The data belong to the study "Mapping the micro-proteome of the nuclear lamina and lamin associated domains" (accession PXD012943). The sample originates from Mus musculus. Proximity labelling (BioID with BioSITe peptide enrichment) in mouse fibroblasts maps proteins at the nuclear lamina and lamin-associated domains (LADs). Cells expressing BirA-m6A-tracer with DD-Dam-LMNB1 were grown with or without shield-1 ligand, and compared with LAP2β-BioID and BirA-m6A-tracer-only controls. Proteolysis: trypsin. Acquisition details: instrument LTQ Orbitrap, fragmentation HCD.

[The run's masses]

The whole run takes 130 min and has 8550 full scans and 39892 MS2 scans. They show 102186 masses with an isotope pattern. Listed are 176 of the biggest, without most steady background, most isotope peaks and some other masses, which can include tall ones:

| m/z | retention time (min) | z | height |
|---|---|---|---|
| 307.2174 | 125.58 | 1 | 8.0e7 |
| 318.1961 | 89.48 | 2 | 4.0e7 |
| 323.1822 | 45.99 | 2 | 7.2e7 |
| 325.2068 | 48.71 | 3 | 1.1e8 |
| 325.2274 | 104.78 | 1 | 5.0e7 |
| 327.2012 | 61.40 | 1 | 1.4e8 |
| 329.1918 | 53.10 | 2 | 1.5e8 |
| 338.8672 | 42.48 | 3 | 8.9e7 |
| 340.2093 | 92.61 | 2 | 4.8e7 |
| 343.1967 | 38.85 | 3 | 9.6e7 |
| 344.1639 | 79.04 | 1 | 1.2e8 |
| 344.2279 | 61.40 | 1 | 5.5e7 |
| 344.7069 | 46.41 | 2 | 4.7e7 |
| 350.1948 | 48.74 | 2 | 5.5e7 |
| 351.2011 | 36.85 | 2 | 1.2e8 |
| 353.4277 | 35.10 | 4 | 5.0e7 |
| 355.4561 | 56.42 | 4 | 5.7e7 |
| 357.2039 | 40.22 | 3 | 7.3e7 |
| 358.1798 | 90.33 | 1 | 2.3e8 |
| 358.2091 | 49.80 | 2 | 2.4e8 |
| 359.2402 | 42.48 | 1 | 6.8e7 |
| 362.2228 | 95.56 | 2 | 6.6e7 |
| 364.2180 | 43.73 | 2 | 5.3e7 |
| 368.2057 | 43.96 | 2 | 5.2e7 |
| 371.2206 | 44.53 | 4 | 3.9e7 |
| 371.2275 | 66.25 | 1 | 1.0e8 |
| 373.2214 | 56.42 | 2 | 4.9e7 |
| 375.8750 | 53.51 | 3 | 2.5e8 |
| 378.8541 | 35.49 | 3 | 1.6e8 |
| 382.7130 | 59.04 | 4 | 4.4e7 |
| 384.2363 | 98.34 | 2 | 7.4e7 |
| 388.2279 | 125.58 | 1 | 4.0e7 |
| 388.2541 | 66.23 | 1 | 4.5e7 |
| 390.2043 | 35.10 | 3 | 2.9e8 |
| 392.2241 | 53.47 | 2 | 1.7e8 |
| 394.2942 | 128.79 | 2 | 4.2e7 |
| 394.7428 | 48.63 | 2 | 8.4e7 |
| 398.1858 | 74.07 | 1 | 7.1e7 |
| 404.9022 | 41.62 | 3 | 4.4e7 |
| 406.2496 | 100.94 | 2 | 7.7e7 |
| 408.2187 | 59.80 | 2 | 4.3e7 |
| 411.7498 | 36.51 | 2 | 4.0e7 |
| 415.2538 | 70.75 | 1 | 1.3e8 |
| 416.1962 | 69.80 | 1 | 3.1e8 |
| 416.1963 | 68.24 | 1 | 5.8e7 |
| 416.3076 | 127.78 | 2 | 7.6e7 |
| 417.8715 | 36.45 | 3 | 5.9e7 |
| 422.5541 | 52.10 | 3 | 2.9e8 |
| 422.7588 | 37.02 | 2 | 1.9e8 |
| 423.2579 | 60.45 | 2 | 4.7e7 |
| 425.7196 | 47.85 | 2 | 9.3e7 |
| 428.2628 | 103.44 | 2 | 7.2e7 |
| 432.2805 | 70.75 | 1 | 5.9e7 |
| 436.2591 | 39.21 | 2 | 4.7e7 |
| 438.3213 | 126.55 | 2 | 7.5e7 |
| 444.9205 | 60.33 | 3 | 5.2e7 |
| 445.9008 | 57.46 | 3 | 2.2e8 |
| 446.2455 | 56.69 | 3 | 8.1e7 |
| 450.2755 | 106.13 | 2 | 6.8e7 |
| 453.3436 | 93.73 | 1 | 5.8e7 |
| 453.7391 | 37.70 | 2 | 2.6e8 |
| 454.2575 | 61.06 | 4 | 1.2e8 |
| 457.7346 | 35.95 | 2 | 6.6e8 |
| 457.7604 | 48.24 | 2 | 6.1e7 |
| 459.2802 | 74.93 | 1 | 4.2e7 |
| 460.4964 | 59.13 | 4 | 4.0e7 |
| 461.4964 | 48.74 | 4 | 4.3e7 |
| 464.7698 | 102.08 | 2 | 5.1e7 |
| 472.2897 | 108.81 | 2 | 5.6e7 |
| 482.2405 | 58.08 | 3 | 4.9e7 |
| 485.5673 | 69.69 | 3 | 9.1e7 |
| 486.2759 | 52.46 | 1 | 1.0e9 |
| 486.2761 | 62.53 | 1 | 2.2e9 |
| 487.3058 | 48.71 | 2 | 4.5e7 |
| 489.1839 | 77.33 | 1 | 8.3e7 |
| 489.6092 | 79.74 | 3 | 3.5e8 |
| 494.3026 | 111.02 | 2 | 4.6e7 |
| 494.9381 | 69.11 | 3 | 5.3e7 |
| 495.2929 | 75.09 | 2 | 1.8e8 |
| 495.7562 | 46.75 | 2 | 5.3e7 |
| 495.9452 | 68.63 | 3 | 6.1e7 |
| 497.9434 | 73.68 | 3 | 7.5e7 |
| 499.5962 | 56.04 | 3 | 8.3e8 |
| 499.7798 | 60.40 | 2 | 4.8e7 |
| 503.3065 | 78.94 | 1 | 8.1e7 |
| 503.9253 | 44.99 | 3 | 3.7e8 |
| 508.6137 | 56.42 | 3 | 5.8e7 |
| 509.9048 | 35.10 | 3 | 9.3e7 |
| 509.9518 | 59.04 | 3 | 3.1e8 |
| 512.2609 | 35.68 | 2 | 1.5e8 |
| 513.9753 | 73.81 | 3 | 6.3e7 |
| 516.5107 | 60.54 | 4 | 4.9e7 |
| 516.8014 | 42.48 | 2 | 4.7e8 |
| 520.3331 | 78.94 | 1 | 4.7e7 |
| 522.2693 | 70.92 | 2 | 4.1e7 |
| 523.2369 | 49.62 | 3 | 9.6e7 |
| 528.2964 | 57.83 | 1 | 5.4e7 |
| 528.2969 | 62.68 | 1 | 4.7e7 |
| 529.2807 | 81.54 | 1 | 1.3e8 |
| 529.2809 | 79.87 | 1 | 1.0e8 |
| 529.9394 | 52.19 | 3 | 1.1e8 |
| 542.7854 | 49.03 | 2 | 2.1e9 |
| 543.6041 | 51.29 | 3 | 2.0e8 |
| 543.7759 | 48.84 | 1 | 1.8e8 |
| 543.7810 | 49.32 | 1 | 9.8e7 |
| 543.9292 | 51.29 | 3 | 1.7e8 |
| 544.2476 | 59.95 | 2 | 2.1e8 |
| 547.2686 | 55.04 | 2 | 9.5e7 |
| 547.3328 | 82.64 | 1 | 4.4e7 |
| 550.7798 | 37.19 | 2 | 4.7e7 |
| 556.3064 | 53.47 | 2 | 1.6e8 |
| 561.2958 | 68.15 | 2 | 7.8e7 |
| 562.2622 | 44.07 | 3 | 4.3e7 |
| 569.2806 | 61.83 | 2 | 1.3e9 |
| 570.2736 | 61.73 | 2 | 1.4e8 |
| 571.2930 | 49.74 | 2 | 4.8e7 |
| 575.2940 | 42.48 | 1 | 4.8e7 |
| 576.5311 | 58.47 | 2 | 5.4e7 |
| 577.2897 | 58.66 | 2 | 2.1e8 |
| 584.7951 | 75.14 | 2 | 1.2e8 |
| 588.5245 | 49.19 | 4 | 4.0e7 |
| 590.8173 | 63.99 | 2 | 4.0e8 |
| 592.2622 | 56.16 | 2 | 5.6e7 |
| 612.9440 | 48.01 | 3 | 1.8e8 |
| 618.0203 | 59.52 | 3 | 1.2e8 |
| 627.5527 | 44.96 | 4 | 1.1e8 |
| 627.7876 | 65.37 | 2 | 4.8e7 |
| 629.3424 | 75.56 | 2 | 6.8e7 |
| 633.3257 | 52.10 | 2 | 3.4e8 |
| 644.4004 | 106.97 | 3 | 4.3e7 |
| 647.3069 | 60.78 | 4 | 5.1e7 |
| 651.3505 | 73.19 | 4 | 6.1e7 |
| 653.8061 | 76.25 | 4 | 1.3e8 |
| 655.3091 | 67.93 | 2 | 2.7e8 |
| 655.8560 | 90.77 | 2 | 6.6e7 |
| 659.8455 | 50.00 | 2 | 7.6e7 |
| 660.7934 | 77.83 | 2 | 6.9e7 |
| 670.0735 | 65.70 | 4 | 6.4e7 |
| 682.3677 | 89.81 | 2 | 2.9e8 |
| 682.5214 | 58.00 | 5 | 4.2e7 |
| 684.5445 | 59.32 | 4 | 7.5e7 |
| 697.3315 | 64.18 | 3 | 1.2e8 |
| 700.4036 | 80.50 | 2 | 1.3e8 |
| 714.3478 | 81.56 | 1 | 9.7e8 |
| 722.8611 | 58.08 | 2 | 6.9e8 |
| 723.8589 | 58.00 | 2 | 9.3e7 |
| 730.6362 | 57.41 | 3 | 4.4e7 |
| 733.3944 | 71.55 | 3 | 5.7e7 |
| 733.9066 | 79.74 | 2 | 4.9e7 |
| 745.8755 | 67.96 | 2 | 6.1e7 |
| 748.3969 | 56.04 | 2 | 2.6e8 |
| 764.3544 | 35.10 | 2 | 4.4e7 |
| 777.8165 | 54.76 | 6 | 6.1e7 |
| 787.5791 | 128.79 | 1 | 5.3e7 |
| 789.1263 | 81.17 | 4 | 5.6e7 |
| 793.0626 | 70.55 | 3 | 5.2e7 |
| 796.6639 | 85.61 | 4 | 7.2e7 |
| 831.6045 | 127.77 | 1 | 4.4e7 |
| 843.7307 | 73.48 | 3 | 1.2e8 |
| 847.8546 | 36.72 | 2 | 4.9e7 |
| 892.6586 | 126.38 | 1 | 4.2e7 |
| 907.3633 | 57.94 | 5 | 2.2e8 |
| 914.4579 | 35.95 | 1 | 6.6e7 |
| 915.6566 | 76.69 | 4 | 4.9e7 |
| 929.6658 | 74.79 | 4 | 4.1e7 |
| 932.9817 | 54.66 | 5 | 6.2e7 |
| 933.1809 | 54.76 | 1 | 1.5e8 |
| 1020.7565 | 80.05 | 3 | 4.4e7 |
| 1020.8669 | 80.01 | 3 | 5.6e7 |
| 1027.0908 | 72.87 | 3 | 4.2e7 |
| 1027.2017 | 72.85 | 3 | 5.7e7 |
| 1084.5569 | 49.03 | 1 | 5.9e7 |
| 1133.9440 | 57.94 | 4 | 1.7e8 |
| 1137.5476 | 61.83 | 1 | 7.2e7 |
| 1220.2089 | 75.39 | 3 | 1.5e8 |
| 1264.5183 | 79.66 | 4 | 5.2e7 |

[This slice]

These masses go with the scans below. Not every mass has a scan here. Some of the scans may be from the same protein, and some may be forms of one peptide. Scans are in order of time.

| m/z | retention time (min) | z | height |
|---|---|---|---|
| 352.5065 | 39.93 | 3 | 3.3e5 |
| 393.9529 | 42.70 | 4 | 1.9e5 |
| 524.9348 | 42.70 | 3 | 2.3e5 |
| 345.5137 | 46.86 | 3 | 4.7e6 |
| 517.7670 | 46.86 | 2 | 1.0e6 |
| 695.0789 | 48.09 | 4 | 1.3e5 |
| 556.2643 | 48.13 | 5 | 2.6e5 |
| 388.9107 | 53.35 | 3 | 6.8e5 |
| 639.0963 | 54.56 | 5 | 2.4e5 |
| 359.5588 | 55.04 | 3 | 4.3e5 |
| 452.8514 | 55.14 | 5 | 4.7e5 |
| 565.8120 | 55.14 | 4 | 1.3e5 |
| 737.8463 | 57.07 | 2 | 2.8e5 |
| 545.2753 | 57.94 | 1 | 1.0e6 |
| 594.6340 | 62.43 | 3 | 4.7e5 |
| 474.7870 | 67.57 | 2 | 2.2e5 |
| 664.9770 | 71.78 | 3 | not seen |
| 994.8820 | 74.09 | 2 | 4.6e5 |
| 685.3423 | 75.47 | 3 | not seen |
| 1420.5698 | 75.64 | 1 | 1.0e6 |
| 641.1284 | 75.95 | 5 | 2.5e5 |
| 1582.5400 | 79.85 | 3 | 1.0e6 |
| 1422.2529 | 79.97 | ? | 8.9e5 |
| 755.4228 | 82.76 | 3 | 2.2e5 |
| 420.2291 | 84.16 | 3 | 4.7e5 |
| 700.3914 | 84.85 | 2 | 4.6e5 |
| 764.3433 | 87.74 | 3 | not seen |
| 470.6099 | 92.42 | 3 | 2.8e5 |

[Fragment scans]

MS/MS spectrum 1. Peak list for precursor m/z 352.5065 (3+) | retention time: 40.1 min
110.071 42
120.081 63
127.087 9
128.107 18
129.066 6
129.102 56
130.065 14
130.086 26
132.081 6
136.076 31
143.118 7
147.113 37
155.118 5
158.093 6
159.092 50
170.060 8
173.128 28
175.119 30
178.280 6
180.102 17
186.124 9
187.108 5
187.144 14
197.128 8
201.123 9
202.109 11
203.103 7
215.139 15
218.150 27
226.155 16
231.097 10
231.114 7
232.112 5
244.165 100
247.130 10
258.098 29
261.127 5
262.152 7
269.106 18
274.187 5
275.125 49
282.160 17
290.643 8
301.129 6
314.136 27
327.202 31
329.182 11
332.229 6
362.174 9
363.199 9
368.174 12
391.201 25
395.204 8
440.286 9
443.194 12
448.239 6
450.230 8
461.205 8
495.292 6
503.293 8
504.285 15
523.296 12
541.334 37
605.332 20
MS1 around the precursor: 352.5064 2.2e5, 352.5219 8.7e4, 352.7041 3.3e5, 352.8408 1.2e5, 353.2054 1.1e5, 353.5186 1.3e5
Ion assignments:
| m/z | ion |
|---|---|
| 147.113 | y1 +K |
| 218.150 | y2 +A |
| 448.239 | y4 +TE |
| 391.201 | y6²⁺ +WF |
| 275.125 | b2 +HH |
| 461.205 | b3 +W |
| 129.102 | y1-H2O |
| 130.086 | y1-NH3 |
| 201.123 | y2-NH3 |
| 329.182 | y3-H2O |
| 443.194 | b3-H2O |
| 247.130 | a2 |
| 110.071 | immonium H |
| 120.081 | immonium F |
| 159.092 | immonium W |
Potential peptides:
* HHWFTEAK (0.99)

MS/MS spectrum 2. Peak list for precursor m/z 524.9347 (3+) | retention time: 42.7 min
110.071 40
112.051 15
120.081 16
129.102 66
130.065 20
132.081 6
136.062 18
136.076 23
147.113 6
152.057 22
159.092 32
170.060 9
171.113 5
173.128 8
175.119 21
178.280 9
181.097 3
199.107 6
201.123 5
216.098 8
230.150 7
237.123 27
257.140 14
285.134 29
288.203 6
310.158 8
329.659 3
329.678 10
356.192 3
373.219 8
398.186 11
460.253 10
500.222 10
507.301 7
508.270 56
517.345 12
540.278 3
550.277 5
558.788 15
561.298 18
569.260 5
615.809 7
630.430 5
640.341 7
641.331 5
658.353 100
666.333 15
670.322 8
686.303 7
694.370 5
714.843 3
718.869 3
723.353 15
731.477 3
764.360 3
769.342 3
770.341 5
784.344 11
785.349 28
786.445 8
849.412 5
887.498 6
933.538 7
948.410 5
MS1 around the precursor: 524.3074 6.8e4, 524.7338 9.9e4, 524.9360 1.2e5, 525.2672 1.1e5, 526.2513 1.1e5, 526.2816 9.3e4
Ion assignments:
| m/z | ion |
|---|---|
| 175.119 | y1 +R |
| 373.219 | y3 +PT |
| 460.253 | y4 +S |
| 561.298 | y5 +T |
| 658.353 | y6 +P |
| 329.678 | y6²⁺ |
| 786.445 | y7 +K |
| 887.498 | y8 +T |
| 285.134 | b2 +HF |
| 500.222 | b4 +TN |
| 686.303 | b5 +W |
| 356.192 | y3-NH3 |
| 640.341 | y6-H2O |
| 641.331 | y6-NH3 |
| 769.342 | b6-H2O |
| 257.140 | a2 |
| 171.113 | internal PT-CO |
| 181.097 | internal PT-H2O |
| 199.107 | internal PT |
| 216.098 | internal TN |
| 230.150 | internal TK |
| 110.071 | immonium H |
| 120.081 | immonium F |
| 159.092 | immonium W |
Potential peptides:
* HFTNWTKPTSPTR (0.99)

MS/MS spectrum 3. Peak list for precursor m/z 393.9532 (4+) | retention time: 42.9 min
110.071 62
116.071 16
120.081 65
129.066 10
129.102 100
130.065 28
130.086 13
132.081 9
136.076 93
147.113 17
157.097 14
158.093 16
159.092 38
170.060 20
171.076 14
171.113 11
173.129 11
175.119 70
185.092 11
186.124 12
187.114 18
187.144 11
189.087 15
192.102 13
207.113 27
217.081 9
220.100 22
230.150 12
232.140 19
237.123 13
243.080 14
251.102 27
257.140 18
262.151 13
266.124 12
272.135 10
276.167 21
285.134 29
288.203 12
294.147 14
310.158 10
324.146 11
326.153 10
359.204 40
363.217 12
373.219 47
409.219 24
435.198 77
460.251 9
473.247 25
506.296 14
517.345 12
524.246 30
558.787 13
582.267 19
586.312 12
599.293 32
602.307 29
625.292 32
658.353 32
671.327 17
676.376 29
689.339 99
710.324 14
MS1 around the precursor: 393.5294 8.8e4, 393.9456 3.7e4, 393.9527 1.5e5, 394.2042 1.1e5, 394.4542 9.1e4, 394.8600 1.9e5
The same neutral mass as scan 2, at another charge and at about the same time. Shared peaks include scan 2's b2, y1, y3, y4 and y6.
Ion assignments:
| m/z | ion |
|---|---|
| 175.119 | y1 +R |
| 276.167 | y2 +T |
| 373.219 | y3 +P |
| 187.114 | y3²⁺ |
| 460.251 | y4 +S |
| 658.353 | y6 +PT |
| 285.134 | b2 +HF |
| 158.093 | y1-NH3 |
| 257.140 | a2 |
| 110.071 | immonium H |
| 120.081 | immonium F |
| 159.092 | immonium W |
Potential peptides:
* HFTNWTKPTSPTR (0.99)
Probable second peptide in the scan: RYDFQNPSR (3+, m/z 394.86): y2 262.151, y3 359.204, b3 435.198, y4 473.247, b4 582.267, b5 710.324

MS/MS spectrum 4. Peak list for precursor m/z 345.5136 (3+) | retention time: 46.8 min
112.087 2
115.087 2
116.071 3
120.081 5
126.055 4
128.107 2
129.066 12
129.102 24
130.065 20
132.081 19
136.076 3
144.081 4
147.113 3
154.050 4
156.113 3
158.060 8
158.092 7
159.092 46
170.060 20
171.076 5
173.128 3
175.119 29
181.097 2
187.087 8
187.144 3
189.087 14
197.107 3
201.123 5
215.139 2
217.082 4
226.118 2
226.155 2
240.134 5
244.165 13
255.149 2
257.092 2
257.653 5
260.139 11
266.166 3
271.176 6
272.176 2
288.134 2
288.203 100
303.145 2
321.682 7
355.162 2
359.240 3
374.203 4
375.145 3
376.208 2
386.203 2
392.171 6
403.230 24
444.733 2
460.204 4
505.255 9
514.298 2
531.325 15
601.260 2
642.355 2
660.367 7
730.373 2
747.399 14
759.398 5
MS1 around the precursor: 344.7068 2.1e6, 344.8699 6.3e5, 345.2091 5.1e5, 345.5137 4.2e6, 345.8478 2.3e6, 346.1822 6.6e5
Ion assignments:
| m/z | ion |
|---|---|
| 175.119 | y1 +R |
| 288.203 | y2 +L |
| 403.230 | y3 +D |
| 531.325 | y4 +K |
| 266.166 | y4²⁺ |
| 660.367 | y5 +E |
| 747.399 | y6 +S |
| 374.203 | y6²⁺ |
| 288.134 | b2 +TW |
| 158.092 | y1-NH3 |
| 271.176 | y2-NH3 |
| 386.203 | y3-NH3 |
| 514.298 | y4-NH3 |
| 257.653 | y4-NH3²⁺ |
| 642.355 | y5-H2O |
| 321.682 | y5-H2O²⁺ |
| 730.373 | y6-NH3 |
| 260.139 | a2 |
| 189.087 | internal SE-CO |
| 217.082 | internal SE |
| 460.204 | internal SEKD |
| 112.087 | immonium R-NH3 |
| 159.092 | immonium W |
Potential peptides:
* TWSEKDLR (0.99)

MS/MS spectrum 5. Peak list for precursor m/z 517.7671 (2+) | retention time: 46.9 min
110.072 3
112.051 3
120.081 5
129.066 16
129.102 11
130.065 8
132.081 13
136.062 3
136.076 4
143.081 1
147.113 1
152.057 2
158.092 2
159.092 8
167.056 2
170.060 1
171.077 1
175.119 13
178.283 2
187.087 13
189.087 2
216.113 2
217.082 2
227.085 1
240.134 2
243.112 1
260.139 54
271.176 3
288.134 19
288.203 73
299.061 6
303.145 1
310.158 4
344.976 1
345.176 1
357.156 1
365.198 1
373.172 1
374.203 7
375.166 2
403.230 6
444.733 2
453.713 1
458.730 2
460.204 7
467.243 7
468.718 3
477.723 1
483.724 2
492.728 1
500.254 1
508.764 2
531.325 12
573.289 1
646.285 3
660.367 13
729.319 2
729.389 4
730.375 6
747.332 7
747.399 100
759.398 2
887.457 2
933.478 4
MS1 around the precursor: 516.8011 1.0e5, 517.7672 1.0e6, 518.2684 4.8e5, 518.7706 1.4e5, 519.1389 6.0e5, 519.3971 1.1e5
The same neutral mass as scan 4, in a different charge state and at about the same time. Recurring here: that scan's b2, y1, y2, y3, y4, y5, y6 and y6²⁺.
Ion assignments:
| m/z | ion |
|---|---|
| 175.119 | y1 +R |
| 288.203 | y2 +L |
| 403.230 | y3 +D |
| 531.325 | y4 +K |
| 660.367 | y5 +E |
| 747.399 | y6 +S |
| 374.203 | y6²⁺ |
| 933.478 | y7 +W |
| 467.243 | y7²⁺ |
| 288.134 | b2 +TW |
| 375.166 | b3 +S |
| 747.332 | b6 +EKD |
| 158.092 | y1-NH3 |
| 271.176 | y2-NH3 |
| 729.389 | y6-H2O |
| 730.375 | y6-NH3 |
| 365.198 | y6-H2O²⁺ |
| 458.730 | y7-NH3²⁺ |
| 357.156 | b3-H2O |
| 729.319 | b6-H2O |
| 260.139 | a2 |
| 508.764 | precursor-H2O²⁺ |
| 189.087 | internal SE-CO |
| 217.082 | internal SE |
| 345.176 | internal SEK |
| 373.172 | internal EKD |
| 460.204 | internal SEKD |
| 159.092 | immonium W |
Potential peptides:
* TWSEKDLR (0.99)

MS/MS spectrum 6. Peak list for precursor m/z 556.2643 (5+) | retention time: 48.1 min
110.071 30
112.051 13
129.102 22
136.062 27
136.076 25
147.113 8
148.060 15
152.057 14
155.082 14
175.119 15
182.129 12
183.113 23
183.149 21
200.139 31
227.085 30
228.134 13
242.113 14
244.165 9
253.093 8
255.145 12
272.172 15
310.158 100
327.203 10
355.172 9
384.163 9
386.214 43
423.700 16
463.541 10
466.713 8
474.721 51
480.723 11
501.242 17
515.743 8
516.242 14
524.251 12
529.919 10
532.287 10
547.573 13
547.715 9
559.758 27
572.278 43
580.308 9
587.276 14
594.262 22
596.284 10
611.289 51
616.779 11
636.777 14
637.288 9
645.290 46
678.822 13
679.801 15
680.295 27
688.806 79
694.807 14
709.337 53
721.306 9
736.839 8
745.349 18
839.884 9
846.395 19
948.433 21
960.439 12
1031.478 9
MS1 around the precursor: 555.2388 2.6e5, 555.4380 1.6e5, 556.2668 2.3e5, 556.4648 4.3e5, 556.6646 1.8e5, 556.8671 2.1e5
Ion assignments:
| m/z | ion |
|---|---|
| 175.119 | y1 +R |
| 272.172 | y2 +P |
| 386.214 | y3 +N |
| 501.242 | y4 +D |
| 572.278 | y5 +A |
| 709.337 | y6 +H |
| 355.172 | y6²⁺ |
| 846.395 | y7 +H |
| 423.700 | y7²⁺ |
| 960.439 | y8 +N |
| 480.723 | y8²⁺ |
| 1031.478 | y9 +A |
| 516.242 | y9²⁺ |
| 559.758 | y10²⁺ +S |
| 616.779 | y11²⁺ +N |
| 645.290 | y12²⁺ +G |
| 688.806 | y13²⁺ +S |
| 745.349 | y14²⁺ +L |
| 228.134 | b2 +NI |
| 594.262 | b5 +HDN |
| 948.433 | b6 +K[Biotin] |
| 474.721 | b6²⁺ |
| 524.251 | b7²⁺ +V |
| 596.284 | b9²⁺ +SG |
| 255.145 | y2-NH3 |
| 636.777 | y12-NH3²⁺ |
| 679.801 | y13-H2O²⁺ |
| 680.295 | y13-NH3²⁺ |
| 736.839 | y14-NH3²⁺ |
| 515.743 | b7-NH3²⁺ |
| 587.276 | b9-H2O²⁺ |
| 200.139 | a2 |
| 155.082 | internal GP |
| 242.113 | internal SGP |
| 253.093 | internal HD |
| 721.306 | internal HDNK[Biotin] |
| 110.071 | immonium H |
Potential peptides:
* NIHDNK[Biotin]VSGPLSGNSANHHADNPR (0.90)

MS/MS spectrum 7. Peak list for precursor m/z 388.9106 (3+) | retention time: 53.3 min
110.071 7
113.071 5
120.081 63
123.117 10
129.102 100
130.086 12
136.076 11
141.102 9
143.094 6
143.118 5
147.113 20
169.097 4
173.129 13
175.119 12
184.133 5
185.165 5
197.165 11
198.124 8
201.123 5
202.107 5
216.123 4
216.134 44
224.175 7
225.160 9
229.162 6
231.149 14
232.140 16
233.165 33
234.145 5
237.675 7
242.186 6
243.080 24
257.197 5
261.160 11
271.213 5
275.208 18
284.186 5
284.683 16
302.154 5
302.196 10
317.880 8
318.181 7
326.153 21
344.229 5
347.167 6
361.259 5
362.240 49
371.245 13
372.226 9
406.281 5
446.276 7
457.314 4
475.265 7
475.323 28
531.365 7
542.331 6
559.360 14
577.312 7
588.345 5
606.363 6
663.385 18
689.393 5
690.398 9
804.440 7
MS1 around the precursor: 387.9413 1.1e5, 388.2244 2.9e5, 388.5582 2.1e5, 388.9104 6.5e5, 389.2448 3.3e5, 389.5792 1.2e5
Ion assignments:
| m/z | ion |
|---|---|
| 147.113 | y1 +K |
| 275.208 | y2 +K |
| 362.240 | y3 +S |
| 475.323 | y4 +I |
| 606.363 | y5 +M |
| 663.385 | y6 +G |
| 242.186 | b2 +KL |
| 559.360 | b5 +FIG |
| 690.398 | b6 +M |
| 129.102 | y1-H2O |
| 130.086 | y1-NH3 |
| 257.197 | y2-H2O |
| 344.229 | y3-H2O |
| 457.314 | y4-H2O |
| 229.162 | y4-H2O²⁺ |
| 224.175 | b2-H2O |
| 225.160 | b2-NH3 |
| 371.245 | b3-H2O |
| 372.226 | b3-NH3 |
| 542.331 | b5-NH3 |
| 361.259 | a3 |
| 531.365 | a5 |
| 302.154 | internal IGM |
| 318.181 | internal FIG |
| 120.081 | immonium F |
Potential peptides:
* KLFIGMISKK (0.99)
Probable second peptide in the scan: FIVNTLKDGR (3+, m/z 388.22): y1 175.119, y2 232.140, b2 261.160, y3 347.167, y4 475.265, y5 588.345, y6 689.393

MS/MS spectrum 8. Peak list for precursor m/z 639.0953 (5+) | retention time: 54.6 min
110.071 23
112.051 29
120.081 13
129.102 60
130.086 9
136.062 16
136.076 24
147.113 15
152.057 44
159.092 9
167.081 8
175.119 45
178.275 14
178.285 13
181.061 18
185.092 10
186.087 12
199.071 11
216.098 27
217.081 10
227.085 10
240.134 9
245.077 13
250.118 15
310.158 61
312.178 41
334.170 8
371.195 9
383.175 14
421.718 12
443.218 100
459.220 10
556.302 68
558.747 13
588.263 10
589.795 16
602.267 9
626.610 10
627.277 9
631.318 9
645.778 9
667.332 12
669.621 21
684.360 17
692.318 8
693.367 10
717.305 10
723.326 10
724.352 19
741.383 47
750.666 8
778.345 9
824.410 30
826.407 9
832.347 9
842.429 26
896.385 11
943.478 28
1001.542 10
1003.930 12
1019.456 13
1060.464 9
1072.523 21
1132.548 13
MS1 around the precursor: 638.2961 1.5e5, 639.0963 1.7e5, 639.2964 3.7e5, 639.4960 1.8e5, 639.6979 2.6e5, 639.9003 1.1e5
Ion assignments:
| m/z | ion |
|---|---|
| 175.119 | y1 +R |
| 312.178 | y2 +H |
| 443.218 | y3 +M |
| 556.302 | y4 +I |
| 684.360 | y5 +Q |
| 741.383 | y6 +G |
| 371.195 | y6²⁺ |
| 842.429 | y7 +T |
| 421.718 | y7²⁺ |
| 943.478 | y8 +T |
| 1072.523 | y9 +E |
| 216.098 | b2 +SQ |
| 459.220 | b4 +KD |
| 588.263 | b5 +E |
| 717.305 | b6 +E |
| 626.610 | b15³⁺ |
| 1003.930 | b16²⁺ +E |
| 669.621 | b16³⁺ |
| 1060.464 | b17²⁺ +L |
| 667.332 | y5-NH3 |
| 334.170 | y5-NH3²⁺ |
| 724.352 | y6-NH3 |
| 826.407 | y12-NH3²⁺ |
| 199.071 | b2-NH3 |
| 186.087 | internal GQ |
| 217.081 | internal ES |
| 245.077 | internal DE |
| 692.318 | internal HAK[Biotin]E |
| 110.071 | immonium H |
Potential peptides:
* SQKDEESSDATHHAK[Biotin]ELETTGQIMHR (0.75)

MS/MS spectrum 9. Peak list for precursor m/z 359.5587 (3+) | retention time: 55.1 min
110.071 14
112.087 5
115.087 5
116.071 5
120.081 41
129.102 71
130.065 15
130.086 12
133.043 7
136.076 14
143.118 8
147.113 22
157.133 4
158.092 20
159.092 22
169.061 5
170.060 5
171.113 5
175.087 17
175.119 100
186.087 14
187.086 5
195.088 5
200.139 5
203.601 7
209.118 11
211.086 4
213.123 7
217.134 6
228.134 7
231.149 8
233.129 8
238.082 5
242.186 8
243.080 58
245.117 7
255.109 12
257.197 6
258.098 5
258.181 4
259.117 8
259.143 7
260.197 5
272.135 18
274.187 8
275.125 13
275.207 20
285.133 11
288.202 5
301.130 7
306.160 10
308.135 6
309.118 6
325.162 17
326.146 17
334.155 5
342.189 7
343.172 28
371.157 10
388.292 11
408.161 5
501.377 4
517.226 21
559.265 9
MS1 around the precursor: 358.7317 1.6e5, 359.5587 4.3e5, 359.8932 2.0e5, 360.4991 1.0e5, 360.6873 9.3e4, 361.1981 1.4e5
Ion assignments:
| m/z | ion |
|---|---|
| 147.113 | y1 +K |
| 275.207 | y2 +K |
| 388.292 | y3 +I |
| 501.377 | y4 +L |
| 129.102 | y1-H2O |
| 130.086 | y1-NH3 |
| 257.197 | y2-H2O |
| 258.181 | y2-NH3 |
| 259.143 | b2-NH3 |
| 559.265 | b4-NH3 |
| 120.081 | immonium F |
| 159.092 | immonium W |
Potential peptides:
* KFWNLIKK (0.99)

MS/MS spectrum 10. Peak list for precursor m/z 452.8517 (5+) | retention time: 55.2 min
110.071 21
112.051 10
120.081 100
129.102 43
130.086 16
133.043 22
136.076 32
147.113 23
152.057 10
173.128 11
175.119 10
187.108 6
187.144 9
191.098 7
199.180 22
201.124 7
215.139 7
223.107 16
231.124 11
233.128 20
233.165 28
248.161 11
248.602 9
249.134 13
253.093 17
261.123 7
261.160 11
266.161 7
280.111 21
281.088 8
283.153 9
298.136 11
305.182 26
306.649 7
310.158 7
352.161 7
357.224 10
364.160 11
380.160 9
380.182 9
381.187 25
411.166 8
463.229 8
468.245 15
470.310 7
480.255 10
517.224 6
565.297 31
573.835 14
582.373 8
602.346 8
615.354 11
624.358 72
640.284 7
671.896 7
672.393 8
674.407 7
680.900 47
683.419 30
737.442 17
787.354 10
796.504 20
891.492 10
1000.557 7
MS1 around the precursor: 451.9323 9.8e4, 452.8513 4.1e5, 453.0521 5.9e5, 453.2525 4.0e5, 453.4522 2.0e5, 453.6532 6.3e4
Ion assignments:
| m/z | ion |
|---|---|
| 147.113 | y1 +K |
| 248.161 | y2 +T |
| 305.182 | y3 +G |
| 468.245 | y4 +Y |
| 565.297 | y5 +P |
| 283.153 | y5²⁺ |
| 891.492 | y8 +PTK |
| 573.835 | y10²⁺ +VR |
| 624.358 | y11²⁺ +T |
| 680.900 | y12²⁺ +I |
| 737.442 | y13²⁺ +L |
| 266.161 | b2 +KH |
| 381.187 | b3 +D |
| 191.098 | b3²⁺ |
| 480.255 | b4 +V |
| 640.284 | b5 +C[Carbamidomethyl] |
| 787.354 | b6 +F |
| 129.102 | y1-H2O |
| 130.086 | y1-NH3 |
| 615.354 | y11-H2O²⁺ |
| 671.896 | y12-H2O²⁺ |
| 672.393 | y12-NH3²⁺ |
| 249.134 | b2-NH3 |
| 364.160 | b3-NH3 |
| 463.229 | b4-NH3 |
| 173.128 | internal TV-CO |
| 187.144 | internal IT-CO |
| 201.124 | internal TV |
| 215.139 | internal IT |
| 233.128 | internal PY-CO |
| 233.165 | internal FL-CO |
| 253.093 | internal HD |
| 261.123 | internal PY |
| 261.160 | internal FL |
| 352.161 | internal HDV |
| 357.224 | internal TVR |
| 470.310 | internal ITVR |
| 110.071 | immonium H |
| 120.081 | immonium F |
| 133.043 | immonium C(cam) |
| 136.076 | immonium Y |
Potential peptides:
* KHDVC[Carbamidomethyl]FLITVRPTKPYGTK (0.99)

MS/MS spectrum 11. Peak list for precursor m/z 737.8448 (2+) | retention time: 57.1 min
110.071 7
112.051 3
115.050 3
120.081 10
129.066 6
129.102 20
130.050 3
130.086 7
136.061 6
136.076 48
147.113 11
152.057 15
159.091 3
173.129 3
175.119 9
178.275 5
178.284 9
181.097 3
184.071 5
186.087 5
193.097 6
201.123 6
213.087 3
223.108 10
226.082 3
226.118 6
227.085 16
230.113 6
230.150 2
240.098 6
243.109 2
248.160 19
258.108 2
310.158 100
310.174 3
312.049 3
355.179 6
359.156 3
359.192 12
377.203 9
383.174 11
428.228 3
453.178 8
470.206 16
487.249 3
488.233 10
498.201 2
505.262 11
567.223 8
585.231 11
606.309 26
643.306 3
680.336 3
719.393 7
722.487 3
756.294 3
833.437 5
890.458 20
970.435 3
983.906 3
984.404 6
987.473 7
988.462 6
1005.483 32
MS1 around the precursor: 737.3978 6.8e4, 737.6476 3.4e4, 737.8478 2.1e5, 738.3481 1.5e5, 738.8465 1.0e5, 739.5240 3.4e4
Ion assignments:
| m/z | ion |
|---|---|
| 147.113 | y1 +K |
| 248.160 | y2 +T |
| 377.203 | y3 +E |
| 505.262 | y4 +Q |
| 606.309 | y5 +T |
| 719.393 | y6 +I |
| 833.437 | y7 +N |
| 890.458 | y8 +G |
| 1005.483 | y9 +D |
| 680.336 | y10²⁺ +K[Biotin] |
| 470.206 | b2 +DK[Biotin] |
| 585.231 | b3 +D |
| 756.294 | b5 +GN |
| 970.435 | b7 +IT |
| 129.102 | y1-H2O |
| 130.086 | y1-NH3 |
| 230.150 | y2-H2O |
| 359.192 | y3-H2O |
| 487.249 | y4-H2O |
| 488.233 | y4-NH3 |
| 987.473 | y9-H2O |
| 988.462 | y9-NH3 |
| 453.178 | b2-NH3 |
| 567.223 | b3-H2O |
| 359.156 | internal TQE |
Potential peptides:
* DK[Biotin]DGNITQETK (0.90)

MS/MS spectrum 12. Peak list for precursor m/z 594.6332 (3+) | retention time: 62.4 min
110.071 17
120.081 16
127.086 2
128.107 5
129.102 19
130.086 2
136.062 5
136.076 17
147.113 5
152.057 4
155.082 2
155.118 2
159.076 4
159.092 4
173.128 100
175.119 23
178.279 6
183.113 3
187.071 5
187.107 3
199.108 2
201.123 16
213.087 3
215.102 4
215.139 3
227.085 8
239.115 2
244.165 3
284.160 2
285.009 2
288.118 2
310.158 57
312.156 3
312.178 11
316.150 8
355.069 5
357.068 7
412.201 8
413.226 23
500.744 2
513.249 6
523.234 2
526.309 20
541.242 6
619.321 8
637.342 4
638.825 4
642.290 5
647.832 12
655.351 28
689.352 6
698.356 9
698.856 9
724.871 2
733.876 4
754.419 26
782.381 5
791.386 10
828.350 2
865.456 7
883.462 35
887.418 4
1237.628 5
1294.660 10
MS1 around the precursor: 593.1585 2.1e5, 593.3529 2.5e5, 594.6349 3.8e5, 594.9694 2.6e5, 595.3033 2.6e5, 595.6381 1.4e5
Ion assignments:
| m/z | ion |
|---|---|
| 175.119 | y1 +R |
| 312.178 | y2 +H |
| 413.226 | y3 +T |
| 526.309 | y4 +L |
| 655.351 | y5 +E |
| 754.419 | y6 +V |
| 883.462 | y7 +E |
| 1237.628 | y8 +K[Biotin] |
| 619.321 | y8²⁺ |
| 1294.660 | y9 +G |
| 647.832 | y9²⁺ |
| 698.356 | y10²⁺ +T |
| 733.876 | y11²⁺ +A |
| 791.386 | y12²⁺ +D |
| 201.123 | b2 +TV |
| 316.150 | b3 +D |
| 637.342 | y5-H2O |
| 865.456 | y7-H2O |
| 638.825 | y9-H2O²⁺ |
| 689.352 | y10-H2O²⁺ |
| 724.871 | y11-H2O²⁺ |
| 782.381 | y12-H2O²⁺ |
| 183.113 | b2-H2O |
| 173.128 | a2 |
| 159.076 | internal TG |
| 187.071 | internal DA |
| 187.107 | internal VD-CO |
| 215.102 | internal VD |
| 215.139 | internal LT |
| 239.115 | internal TH |
| 288.118 | internal DAT |
| 412.201 | internal GK[Biotin] |
| 513.249 | internal TGK[Biotin] |
| 523.234 | internal GK[Biotin]E-H2O |
| 541.242 | internal GK[Biotin]E |
| 642.290 | internal TGK[Biotin]E |
| 110.071 | immonium H |
| 698.856 | y10²⁺+i |
Potential peptides:
* TVDATGK[Biotin]EVELTHR (0.90)

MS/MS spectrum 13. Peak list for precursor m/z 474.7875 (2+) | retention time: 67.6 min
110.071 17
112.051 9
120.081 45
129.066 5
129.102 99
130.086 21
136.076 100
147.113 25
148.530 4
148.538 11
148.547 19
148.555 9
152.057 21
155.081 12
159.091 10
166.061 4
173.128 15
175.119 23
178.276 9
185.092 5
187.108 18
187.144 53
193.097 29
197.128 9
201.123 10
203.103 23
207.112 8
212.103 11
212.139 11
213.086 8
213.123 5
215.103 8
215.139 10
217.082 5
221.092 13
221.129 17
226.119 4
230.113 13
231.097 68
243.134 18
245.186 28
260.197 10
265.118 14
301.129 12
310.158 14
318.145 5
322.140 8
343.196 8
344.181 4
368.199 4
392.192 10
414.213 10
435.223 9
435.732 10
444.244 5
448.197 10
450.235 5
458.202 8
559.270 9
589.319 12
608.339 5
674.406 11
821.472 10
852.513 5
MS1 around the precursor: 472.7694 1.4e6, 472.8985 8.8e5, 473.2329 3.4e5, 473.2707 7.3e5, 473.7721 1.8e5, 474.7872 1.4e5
Ion assignments:
| m/z | ion |
|---|---|
| 147.113 | y1 +K |
| 260.197 | y2 +I |
| 129.102 | y1-H2O |
| 130.086 | y1-NH3 |
| 444.244 | b3-H2O |
| 559.270 | b4-NH3 |
| 120.081 | immonium F |
| 159.091 | immonium W |
Potential peptides:
* KFWNLIK (0.85)

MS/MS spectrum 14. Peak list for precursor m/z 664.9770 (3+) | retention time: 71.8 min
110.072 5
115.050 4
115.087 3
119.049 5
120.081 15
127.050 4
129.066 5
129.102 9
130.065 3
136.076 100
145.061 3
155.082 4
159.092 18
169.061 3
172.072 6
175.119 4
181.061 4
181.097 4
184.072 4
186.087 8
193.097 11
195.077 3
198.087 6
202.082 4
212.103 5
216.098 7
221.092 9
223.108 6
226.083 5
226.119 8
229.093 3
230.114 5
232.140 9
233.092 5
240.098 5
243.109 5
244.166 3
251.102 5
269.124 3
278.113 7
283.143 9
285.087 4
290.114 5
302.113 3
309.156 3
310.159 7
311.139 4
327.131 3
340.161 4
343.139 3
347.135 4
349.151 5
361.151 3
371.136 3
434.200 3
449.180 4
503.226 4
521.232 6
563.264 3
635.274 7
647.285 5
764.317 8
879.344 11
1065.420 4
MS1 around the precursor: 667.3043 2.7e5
Ion assignments:
| m/z | ion |
|---|---|
| 175.119 | y1 +R |
| 232.140 | y2 +G |
| 434.200 | y4 +SD |
| 521.232 | y5 +S |
| 635.274 | y6 +N |
| 764.317 | y7 +E |
| 879.344 | y8 +D |
| 1065.420 | y9 +W |
| 311.139 | b2 +YF |
| 503.226 | y5-H2O |
| 283.143 | a2 |
| 115.050 | internal GG |
| 184.072 | internal NS-H2O |
| 202.082 | internal NS |
| 302.113 | internal WD |
| 120.081 | immonium F |
| 136.076 | immonium Y |
| 159.092 | immonium W |
Potential peptides:
* YFYKGGLVWDENSSDGR (0.99)

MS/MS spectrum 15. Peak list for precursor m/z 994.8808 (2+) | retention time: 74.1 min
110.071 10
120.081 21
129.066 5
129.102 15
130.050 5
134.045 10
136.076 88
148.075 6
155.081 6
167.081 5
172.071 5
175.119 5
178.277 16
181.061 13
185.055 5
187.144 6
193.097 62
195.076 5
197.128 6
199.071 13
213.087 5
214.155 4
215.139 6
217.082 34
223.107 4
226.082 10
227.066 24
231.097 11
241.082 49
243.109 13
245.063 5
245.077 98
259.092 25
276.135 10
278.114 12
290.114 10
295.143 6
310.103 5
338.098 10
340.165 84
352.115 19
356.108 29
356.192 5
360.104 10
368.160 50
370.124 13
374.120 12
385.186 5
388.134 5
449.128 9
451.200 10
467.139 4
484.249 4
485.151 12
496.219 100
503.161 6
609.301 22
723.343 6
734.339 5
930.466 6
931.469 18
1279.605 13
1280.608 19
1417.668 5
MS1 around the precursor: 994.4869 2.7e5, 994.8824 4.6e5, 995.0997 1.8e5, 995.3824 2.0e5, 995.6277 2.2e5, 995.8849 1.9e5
Ion assignments: -
Potential peptides: unassigned

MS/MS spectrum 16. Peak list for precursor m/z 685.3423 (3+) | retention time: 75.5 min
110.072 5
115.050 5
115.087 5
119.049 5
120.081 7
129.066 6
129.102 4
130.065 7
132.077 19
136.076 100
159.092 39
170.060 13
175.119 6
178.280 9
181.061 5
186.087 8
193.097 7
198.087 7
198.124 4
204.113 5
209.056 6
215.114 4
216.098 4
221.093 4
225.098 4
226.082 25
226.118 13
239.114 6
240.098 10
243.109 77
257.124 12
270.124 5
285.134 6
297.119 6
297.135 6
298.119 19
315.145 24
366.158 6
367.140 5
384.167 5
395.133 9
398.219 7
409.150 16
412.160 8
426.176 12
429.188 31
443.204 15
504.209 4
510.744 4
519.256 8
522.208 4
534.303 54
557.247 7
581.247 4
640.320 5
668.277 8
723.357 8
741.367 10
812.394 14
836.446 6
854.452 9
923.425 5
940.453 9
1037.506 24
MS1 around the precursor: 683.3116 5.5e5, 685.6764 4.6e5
Ion assignments:
| m/z | ion |
|---|---|
| 175.119 | y1 +R |
| 534.303 | y4 +PVY |
| 812.394 | y6 +YD |
| 940.453 | y7 +Q |
| 1037.506 | y8 +P |
| 519.256 | y8²⁺ |
| 285.134 | b2 +FH |
| 398.219 | b3 +L |
| 640.320 | b5 +QN |
| 741.367 | b6 +T |
| 854.452 | b7 +L |
| 923.425 | y7-NH3 |
| 510.744 | y8-NH3²⁺ |
| 723.357 | b6-H2O |
| 836.446 | b7-H2O |
| 504.209 | internal PQYD |
| 110.072 | immonium H |
| 120.081 | immonium F |
| 136.076 | immonium Y |
Potential peptides:
* FHLQNTLYPQYDPVYR (0.99)

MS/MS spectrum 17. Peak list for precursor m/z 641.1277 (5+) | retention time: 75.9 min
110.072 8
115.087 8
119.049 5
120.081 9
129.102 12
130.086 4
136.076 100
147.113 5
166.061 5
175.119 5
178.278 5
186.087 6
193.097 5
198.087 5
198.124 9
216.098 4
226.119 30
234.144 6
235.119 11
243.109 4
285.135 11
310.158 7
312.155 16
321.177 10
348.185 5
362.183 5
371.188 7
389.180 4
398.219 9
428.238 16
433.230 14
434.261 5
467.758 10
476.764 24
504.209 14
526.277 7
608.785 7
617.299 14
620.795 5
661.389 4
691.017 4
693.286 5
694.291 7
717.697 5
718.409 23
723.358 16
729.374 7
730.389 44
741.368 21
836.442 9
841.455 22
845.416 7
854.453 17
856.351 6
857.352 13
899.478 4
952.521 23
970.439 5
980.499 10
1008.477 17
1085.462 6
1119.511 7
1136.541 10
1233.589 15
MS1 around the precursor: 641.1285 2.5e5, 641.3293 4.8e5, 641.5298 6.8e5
Relative to scan 16, this peptide measures about 1147.60 Da heavier. The peaks in common include that scan's b2, b3, b6 and b7.
Ion assignments:
| m/z | ion |
|---|---|
| 147.113 | y1 +K |
| 234.144 | y2 +S |
| 321.177 | y3 +S |
| 434.261 | y4 +L |
| 661.389 | y7 +GGL |
| 718.409 | y8 +G |
| 428.238 | y9²⁺ +H |
| 952.521 | y10 +P |
| 476.764 | y10²⁺ |
| 841.455 | y16²⁺ |
| 980.499 | y18²⁺ +YD |
| 285.135 | b2 +FH |
| 398.219 | b3 +L |
| 526.277 | b4 +Q |
| 741.368 | b6 +NT |
| 371.188 | b6²⁺ |
| 854.453 | b7 +L |
| 129.102 | y1-H2O |
| 130.086 | y1-NH3 |
| 467.758 | y10-H2O²⁺ |
| 723.358 | b6-H2O |
| 362.183 | b6-H2O²⁺ |
| 836.442 | b7-H2O |
| 198.087 | internal NT-H2O |
| 198.124 | internal PQ-CO |
| 216.098 | internal NT |
| 226.119 | internal PQ |
| 235.119 | internal PH |
| 243.109 | internal QN |
| 312.155 | internal DPV |
| 389.180 | internal YPQ |
| 504.209 | internal PQYD |
| 730.389 | internal PVYRVD |
| 110.072 | immonium H |
| 120.081 | immonium F |
| 136.076 | immonium Y |
Potential peptides:
* FHLQNTLYPQYDPVYRVDPHGGGLLSSK (0.99)

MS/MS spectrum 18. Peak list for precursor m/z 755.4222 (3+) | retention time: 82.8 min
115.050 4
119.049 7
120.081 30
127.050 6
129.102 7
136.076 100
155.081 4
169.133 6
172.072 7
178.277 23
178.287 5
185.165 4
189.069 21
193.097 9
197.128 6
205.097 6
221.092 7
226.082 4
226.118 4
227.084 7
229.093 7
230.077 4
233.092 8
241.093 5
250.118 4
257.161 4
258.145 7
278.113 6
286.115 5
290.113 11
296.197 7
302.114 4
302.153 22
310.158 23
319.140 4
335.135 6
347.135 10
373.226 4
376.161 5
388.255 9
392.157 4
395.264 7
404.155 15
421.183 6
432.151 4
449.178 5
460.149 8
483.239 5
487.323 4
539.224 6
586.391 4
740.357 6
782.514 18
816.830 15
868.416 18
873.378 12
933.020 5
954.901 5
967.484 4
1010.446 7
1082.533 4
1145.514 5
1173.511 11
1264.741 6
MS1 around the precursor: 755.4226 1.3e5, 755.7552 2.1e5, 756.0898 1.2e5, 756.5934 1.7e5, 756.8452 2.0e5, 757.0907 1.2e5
Ion assignments:
| m/z | ion |
|---|---|
| 388.255 | y3 +LQK |
| 487.323 | y4 +V |
| 586.391 | y5 +V |
| 782.514 | y7 +PV |
| 1264.741 | y10 +GAK[Biotin] |
| 189.069 | b2 +MG |
| 302.153 | b3 +L |
| 129.102 | y1-H2O |
| 257.161 | y2-H2O |
| 258.145 | y2-NH3 |
| 740.357 | b7-H2O |
Potential peptides:
* MGLVEDLNKGAK[Biotin]PVVVLQK (0.35)

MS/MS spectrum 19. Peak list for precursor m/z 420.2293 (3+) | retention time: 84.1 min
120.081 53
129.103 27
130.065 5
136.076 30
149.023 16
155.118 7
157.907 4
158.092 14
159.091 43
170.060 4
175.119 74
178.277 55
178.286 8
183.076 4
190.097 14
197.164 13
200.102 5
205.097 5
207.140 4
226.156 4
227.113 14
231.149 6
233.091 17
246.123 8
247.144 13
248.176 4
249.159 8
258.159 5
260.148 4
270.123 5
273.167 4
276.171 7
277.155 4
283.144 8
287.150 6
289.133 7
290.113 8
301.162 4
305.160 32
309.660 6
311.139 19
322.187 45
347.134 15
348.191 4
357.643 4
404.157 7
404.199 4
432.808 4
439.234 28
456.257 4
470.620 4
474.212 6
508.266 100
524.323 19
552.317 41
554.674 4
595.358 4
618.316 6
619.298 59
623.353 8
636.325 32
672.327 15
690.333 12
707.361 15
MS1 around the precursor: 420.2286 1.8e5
Ion assignments:
| m/z | ion |
|---|---|
| 175.119 | y1 +R |
| 322.187 | y2 +F |
| 508.266 | y3 +W |
| 636.325 | y4 +Q |
| 707.361 | y5 +A |
| 276.171 | b2 +KF |
| 439.234 | b3 +Y |
| 552.317 | b4 +I |
| 623.353 | b5 +A |
| 158.092 | y1-NH3 |
| 305.160 | y2-NH3 |
| 246.123 | y3-NH3²⁺ |
| 618.316 | y4-H2O |
| 619.298 | y4-NH3 |
| 690.333 | y5-NH3 |
| 258.159 | b2-H2O |
| 248.176 | a2 |
| 524.323 | a4 |
| 595.358 | a5 |
| 200.102 | internal AQ |
| 249.159 | internal YI-CO |
| 277.155 | internal YI |
| 283.144 | internal FY-CO |
| 311.139 | internal FY |
| 348.191 | internal YIA |
| 120.081 | immonium F |
| 136.076 | immonium Y |
| 159.091 | immonium W |
Potential peptides:
* KFYIAQWFR (0.99)

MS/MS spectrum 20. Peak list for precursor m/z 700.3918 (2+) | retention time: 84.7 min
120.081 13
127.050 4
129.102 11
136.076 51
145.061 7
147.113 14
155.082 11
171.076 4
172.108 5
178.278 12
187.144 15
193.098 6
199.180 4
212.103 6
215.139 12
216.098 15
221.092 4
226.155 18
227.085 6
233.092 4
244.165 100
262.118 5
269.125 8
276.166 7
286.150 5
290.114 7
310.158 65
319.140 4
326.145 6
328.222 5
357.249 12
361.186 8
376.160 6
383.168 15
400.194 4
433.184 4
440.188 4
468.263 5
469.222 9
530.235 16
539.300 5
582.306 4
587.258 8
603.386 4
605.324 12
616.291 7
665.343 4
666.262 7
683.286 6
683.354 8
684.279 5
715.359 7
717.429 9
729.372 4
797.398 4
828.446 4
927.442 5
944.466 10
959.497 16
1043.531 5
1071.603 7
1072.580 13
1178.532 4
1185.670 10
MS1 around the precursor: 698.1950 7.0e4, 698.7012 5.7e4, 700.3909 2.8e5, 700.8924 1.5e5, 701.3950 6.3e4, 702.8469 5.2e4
Ion assignments:
| m/z | ion |
|---|---|
| 147.113 | y1 +K |
| 244.165 | y2 +P |
| 357.249 | y3 +I |
| 603.386 | y5 +FV |
| 717.429 | y6 +N |
| 1071.603 | y7 +K[Biotin] |
| 145.061 | b2 +SG |
| 216.098 | b3 +A |
| 683.354 | b5 +LK[Biotin] |
| 797.398 | b6 +N |
| 944.466 | b7 +F |
| 1043.531 | b8 +V |
| 129.102 | y1-H2O |
| 226.155 | y2-H2O |
| 127.050 | b2-H2O |
| 665.343 | b5-H2O |
| 927.442 | b7-NH3 |
| 361.186 | internal NFV |
| 539.300 | internal ALK[Biotin] |
| 582.306 | internal LK[Biotin]N |
| 616.291 | internal K[Biotin]NF |
| 715.359 | internal K[Biotin]NFV |
| 729.372 | internal LK[Biotin]NF |
| 120.081 | immonium F |
Potential peptides:
* SGALK[Biotin]NFVIPK (0.90)

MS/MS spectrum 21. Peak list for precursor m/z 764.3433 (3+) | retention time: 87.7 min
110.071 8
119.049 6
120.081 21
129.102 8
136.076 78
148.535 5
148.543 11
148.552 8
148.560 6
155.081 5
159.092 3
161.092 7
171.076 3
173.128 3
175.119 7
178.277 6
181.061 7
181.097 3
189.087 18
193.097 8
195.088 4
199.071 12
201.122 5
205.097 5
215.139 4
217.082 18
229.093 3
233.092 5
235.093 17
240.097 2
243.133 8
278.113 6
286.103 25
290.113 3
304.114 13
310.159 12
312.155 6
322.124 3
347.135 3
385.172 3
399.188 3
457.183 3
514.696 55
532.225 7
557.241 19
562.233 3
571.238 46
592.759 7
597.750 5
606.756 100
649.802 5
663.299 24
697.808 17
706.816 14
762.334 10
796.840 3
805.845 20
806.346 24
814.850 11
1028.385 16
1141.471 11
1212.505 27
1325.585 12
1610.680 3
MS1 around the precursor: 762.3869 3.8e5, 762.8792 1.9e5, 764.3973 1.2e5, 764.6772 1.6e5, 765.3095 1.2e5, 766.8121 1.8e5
Ion assignments:
| m/z | ion |
|---|---|
| 235.093 | y2 +TD |
| 322.124 | y3 +S |
| 195.088 | b2 +HG |
| 532.225 | b5 +AEH |
| 457.183 | b7²⁺ +YW[Dioxidation] |
| 1028.385 | b8 +D |
| 514.696 | b8²⁺ |
| 1141.471 | b9 +L |
| 571.238 | b9²⁺ |
| 1212.505 | b10 +A |
| 606.756 | b10²⁺ |
| 1325.585 | b11 +L |
| 663.299 | b11²⁺ |
| 706.816 | b12²⁺ +S |
| 814.850 | b14²⁺ +ES |
| 217.082 | y2-H2O |
| 304.114 | y3-H2O |
| 562.233 | b9-H2O²⁺ |
| 597.750 | b10-H2O²⁺ |
| 697.808 | b12-H2O²⁺ |
| 762.334 | b13-H2O²⁺ |
| 1610.680 | b14-H2O |
| 805.845 | b14-H2O²⁺ |
| 161.092 | internal ST-CO |
| 171.076 | internal ST-H2O |
| 173.128 | internal LS-CO |
| 189.087 | internal ST |
| 201.122 | internal LS |
| 215.139 | internal LE-CO |
| 243.133 | internal LE |
| 110.071 | immonium H |
| 136.076 | immonium Y |
| 159.092 | immonium W |
| 806.346 | b14-H2O²⁺+i |
Potential peptides:
* HGAEHYW[Dioxidation]DLALSESVLESTD (0.85)

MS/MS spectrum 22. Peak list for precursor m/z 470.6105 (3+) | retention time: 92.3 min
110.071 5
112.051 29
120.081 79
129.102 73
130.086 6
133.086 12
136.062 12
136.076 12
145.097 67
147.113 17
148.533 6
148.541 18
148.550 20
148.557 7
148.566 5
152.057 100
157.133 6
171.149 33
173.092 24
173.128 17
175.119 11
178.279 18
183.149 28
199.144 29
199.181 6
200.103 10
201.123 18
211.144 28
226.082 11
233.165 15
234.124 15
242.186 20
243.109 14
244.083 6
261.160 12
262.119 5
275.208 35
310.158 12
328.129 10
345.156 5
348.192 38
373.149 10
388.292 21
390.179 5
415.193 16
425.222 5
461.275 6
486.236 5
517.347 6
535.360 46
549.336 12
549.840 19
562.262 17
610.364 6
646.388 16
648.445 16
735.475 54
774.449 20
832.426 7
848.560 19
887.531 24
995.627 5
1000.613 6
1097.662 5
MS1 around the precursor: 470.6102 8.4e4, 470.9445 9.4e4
Ion assignments:
| m/z | ion |
|---|---|
| 147.113 | y1 +K |
| 275.208 | y2 +K |
| 388.292 | y3 +L |
| 535.360 | y4 +F |
| 648.445 | y5 +I |
| 735.475 | y6 +S |
| 848.560 | y7 +L |
| 995.627 | y8 +F |
| 173.092 | b2 +TA |
| 415.193 | b4 +QN |
| 562.262 | b5 +F |
| 129.102 | y1-H2O |
| 130.086 | y1-NH3 |
| 517.347 | y4-H2O |
| 610.364 | y10-H2O²⁺ |
| 145.097 | a2 |
| 348.192 | internal FLS |
| 390.179 | internal QNF |
| 461.275 | internal FLSI |
| 120.081 | immonium F |
Potential peptides:
* TAQNFLSIFLKK (0.99)

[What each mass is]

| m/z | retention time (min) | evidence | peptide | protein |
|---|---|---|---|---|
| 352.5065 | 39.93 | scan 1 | HHWFTEAK | Peak1 |
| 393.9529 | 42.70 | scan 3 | HFTNWTKPTSPTR | Peak1 |
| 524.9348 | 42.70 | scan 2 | HFTNWTKPTSPTR | Peak1 |
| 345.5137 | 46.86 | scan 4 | TWSEKDLR | Celf1 |
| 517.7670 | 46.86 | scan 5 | TWSEKDLR | Celf1 |
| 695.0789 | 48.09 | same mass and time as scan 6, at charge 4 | NIHDNK[Biotin]VSGPLSGNSANHHADNPR | Nipbl |
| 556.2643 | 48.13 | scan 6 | NIHDNK[Biotin]VSGPLSGNSANHHADNPR | Nipbl |
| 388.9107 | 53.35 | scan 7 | KLFIGMISKK | Celf1 |
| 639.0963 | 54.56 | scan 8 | SQKDEESSDATHHAK[Biotin]ELETTGQIMHR (uncertain) | Nipbl, if the peptide is right |
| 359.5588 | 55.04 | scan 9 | KFWNLIKK | Aqr |
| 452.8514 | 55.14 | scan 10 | KHDVC[Carbamidomethyl]FLITVRPTKPYGTK | Aqr |
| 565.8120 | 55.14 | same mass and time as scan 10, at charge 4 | KHDVC[Carbamidomethyl]FLITVRPTKPYGTK | Aqr |
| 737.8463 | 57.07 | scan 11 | DK[Biotin]DGNITQETK | Nipbl |
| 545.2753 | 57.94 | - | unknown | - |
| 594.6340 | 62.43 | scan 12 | TVDATGK[Biotin]EVELTHR | Prpf3 |
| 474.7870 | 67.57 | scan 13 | KFWNLIK | Aqr |
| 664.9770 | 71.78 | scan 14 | YFYKGGLVWDENSSDGR | Clk3 |
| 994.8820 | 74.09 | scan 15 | unknown | - |
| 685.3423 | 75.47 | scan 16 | FHLQNTLYPQYDPVYR | Nipbl |
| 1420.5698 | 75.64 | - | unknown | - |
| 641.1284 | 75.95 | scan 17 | FHLQNTLYPQYDPVYRVDPHGGGLLSSK | Nipbl |
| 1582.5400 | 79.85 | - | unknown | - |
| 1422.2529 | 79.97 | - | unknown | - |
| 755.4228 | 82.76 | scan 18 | MGLVEDLNKGAK[Biotin]PVVVLQK (only a guess) | Nipbl, if the peptide is right |
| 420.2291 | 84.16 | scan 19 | KFYIAQWFR | Nipbl |
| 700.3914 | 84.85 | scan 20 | SGALK[Biotin]NFVIPK | Nipbl |
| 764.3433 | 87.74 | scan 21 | HGAEHYW[Dioxidation]DLALSESVLESTD | Prpf3 |
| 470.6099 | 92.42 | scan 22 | TAQNFLSIFLKK | Nipbl |

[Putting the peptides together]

- Scans 1, 2 and 3: 2 peptides of Inactive tyrosine-protein kinase PEAK1 (Peak1, Q69Z38). These scans cover residues 888-900 and 970-977 of its 1735 residues.
- Scans 4, 5 and 7: 2 peptides of CUGBP Elav-like family member 1 (Celf1, P28659). These scans cover residues 26-33 and 109-118 of its 486 residues.
- Scans 6, 11, 16, 17, 19, 20 and 22: 7 peptides of Nipped-B-like protein (Nipbl, Q6KCD5). These scans cover residues 217-240, 944-954, 958-968, 1336-1363, 1531-1542 and 1668-1676 of its 2798 residues. Scans 8 and 18 may belong here too.
- Scans 9, 10 and 13: 3 peptides of RNA helicase aquarius (Aqr, Q8CFQ3). These scans cover residues 195-202 and 558-576 of its 1481 residues.
- Scans 12 and 21: 2 peptides of U4/U6 small nuclear ribonucleoprotein Prp3 (Prpf3, Q922U1). These scans cover residues 264-277 and 664-683 of its 683 residues.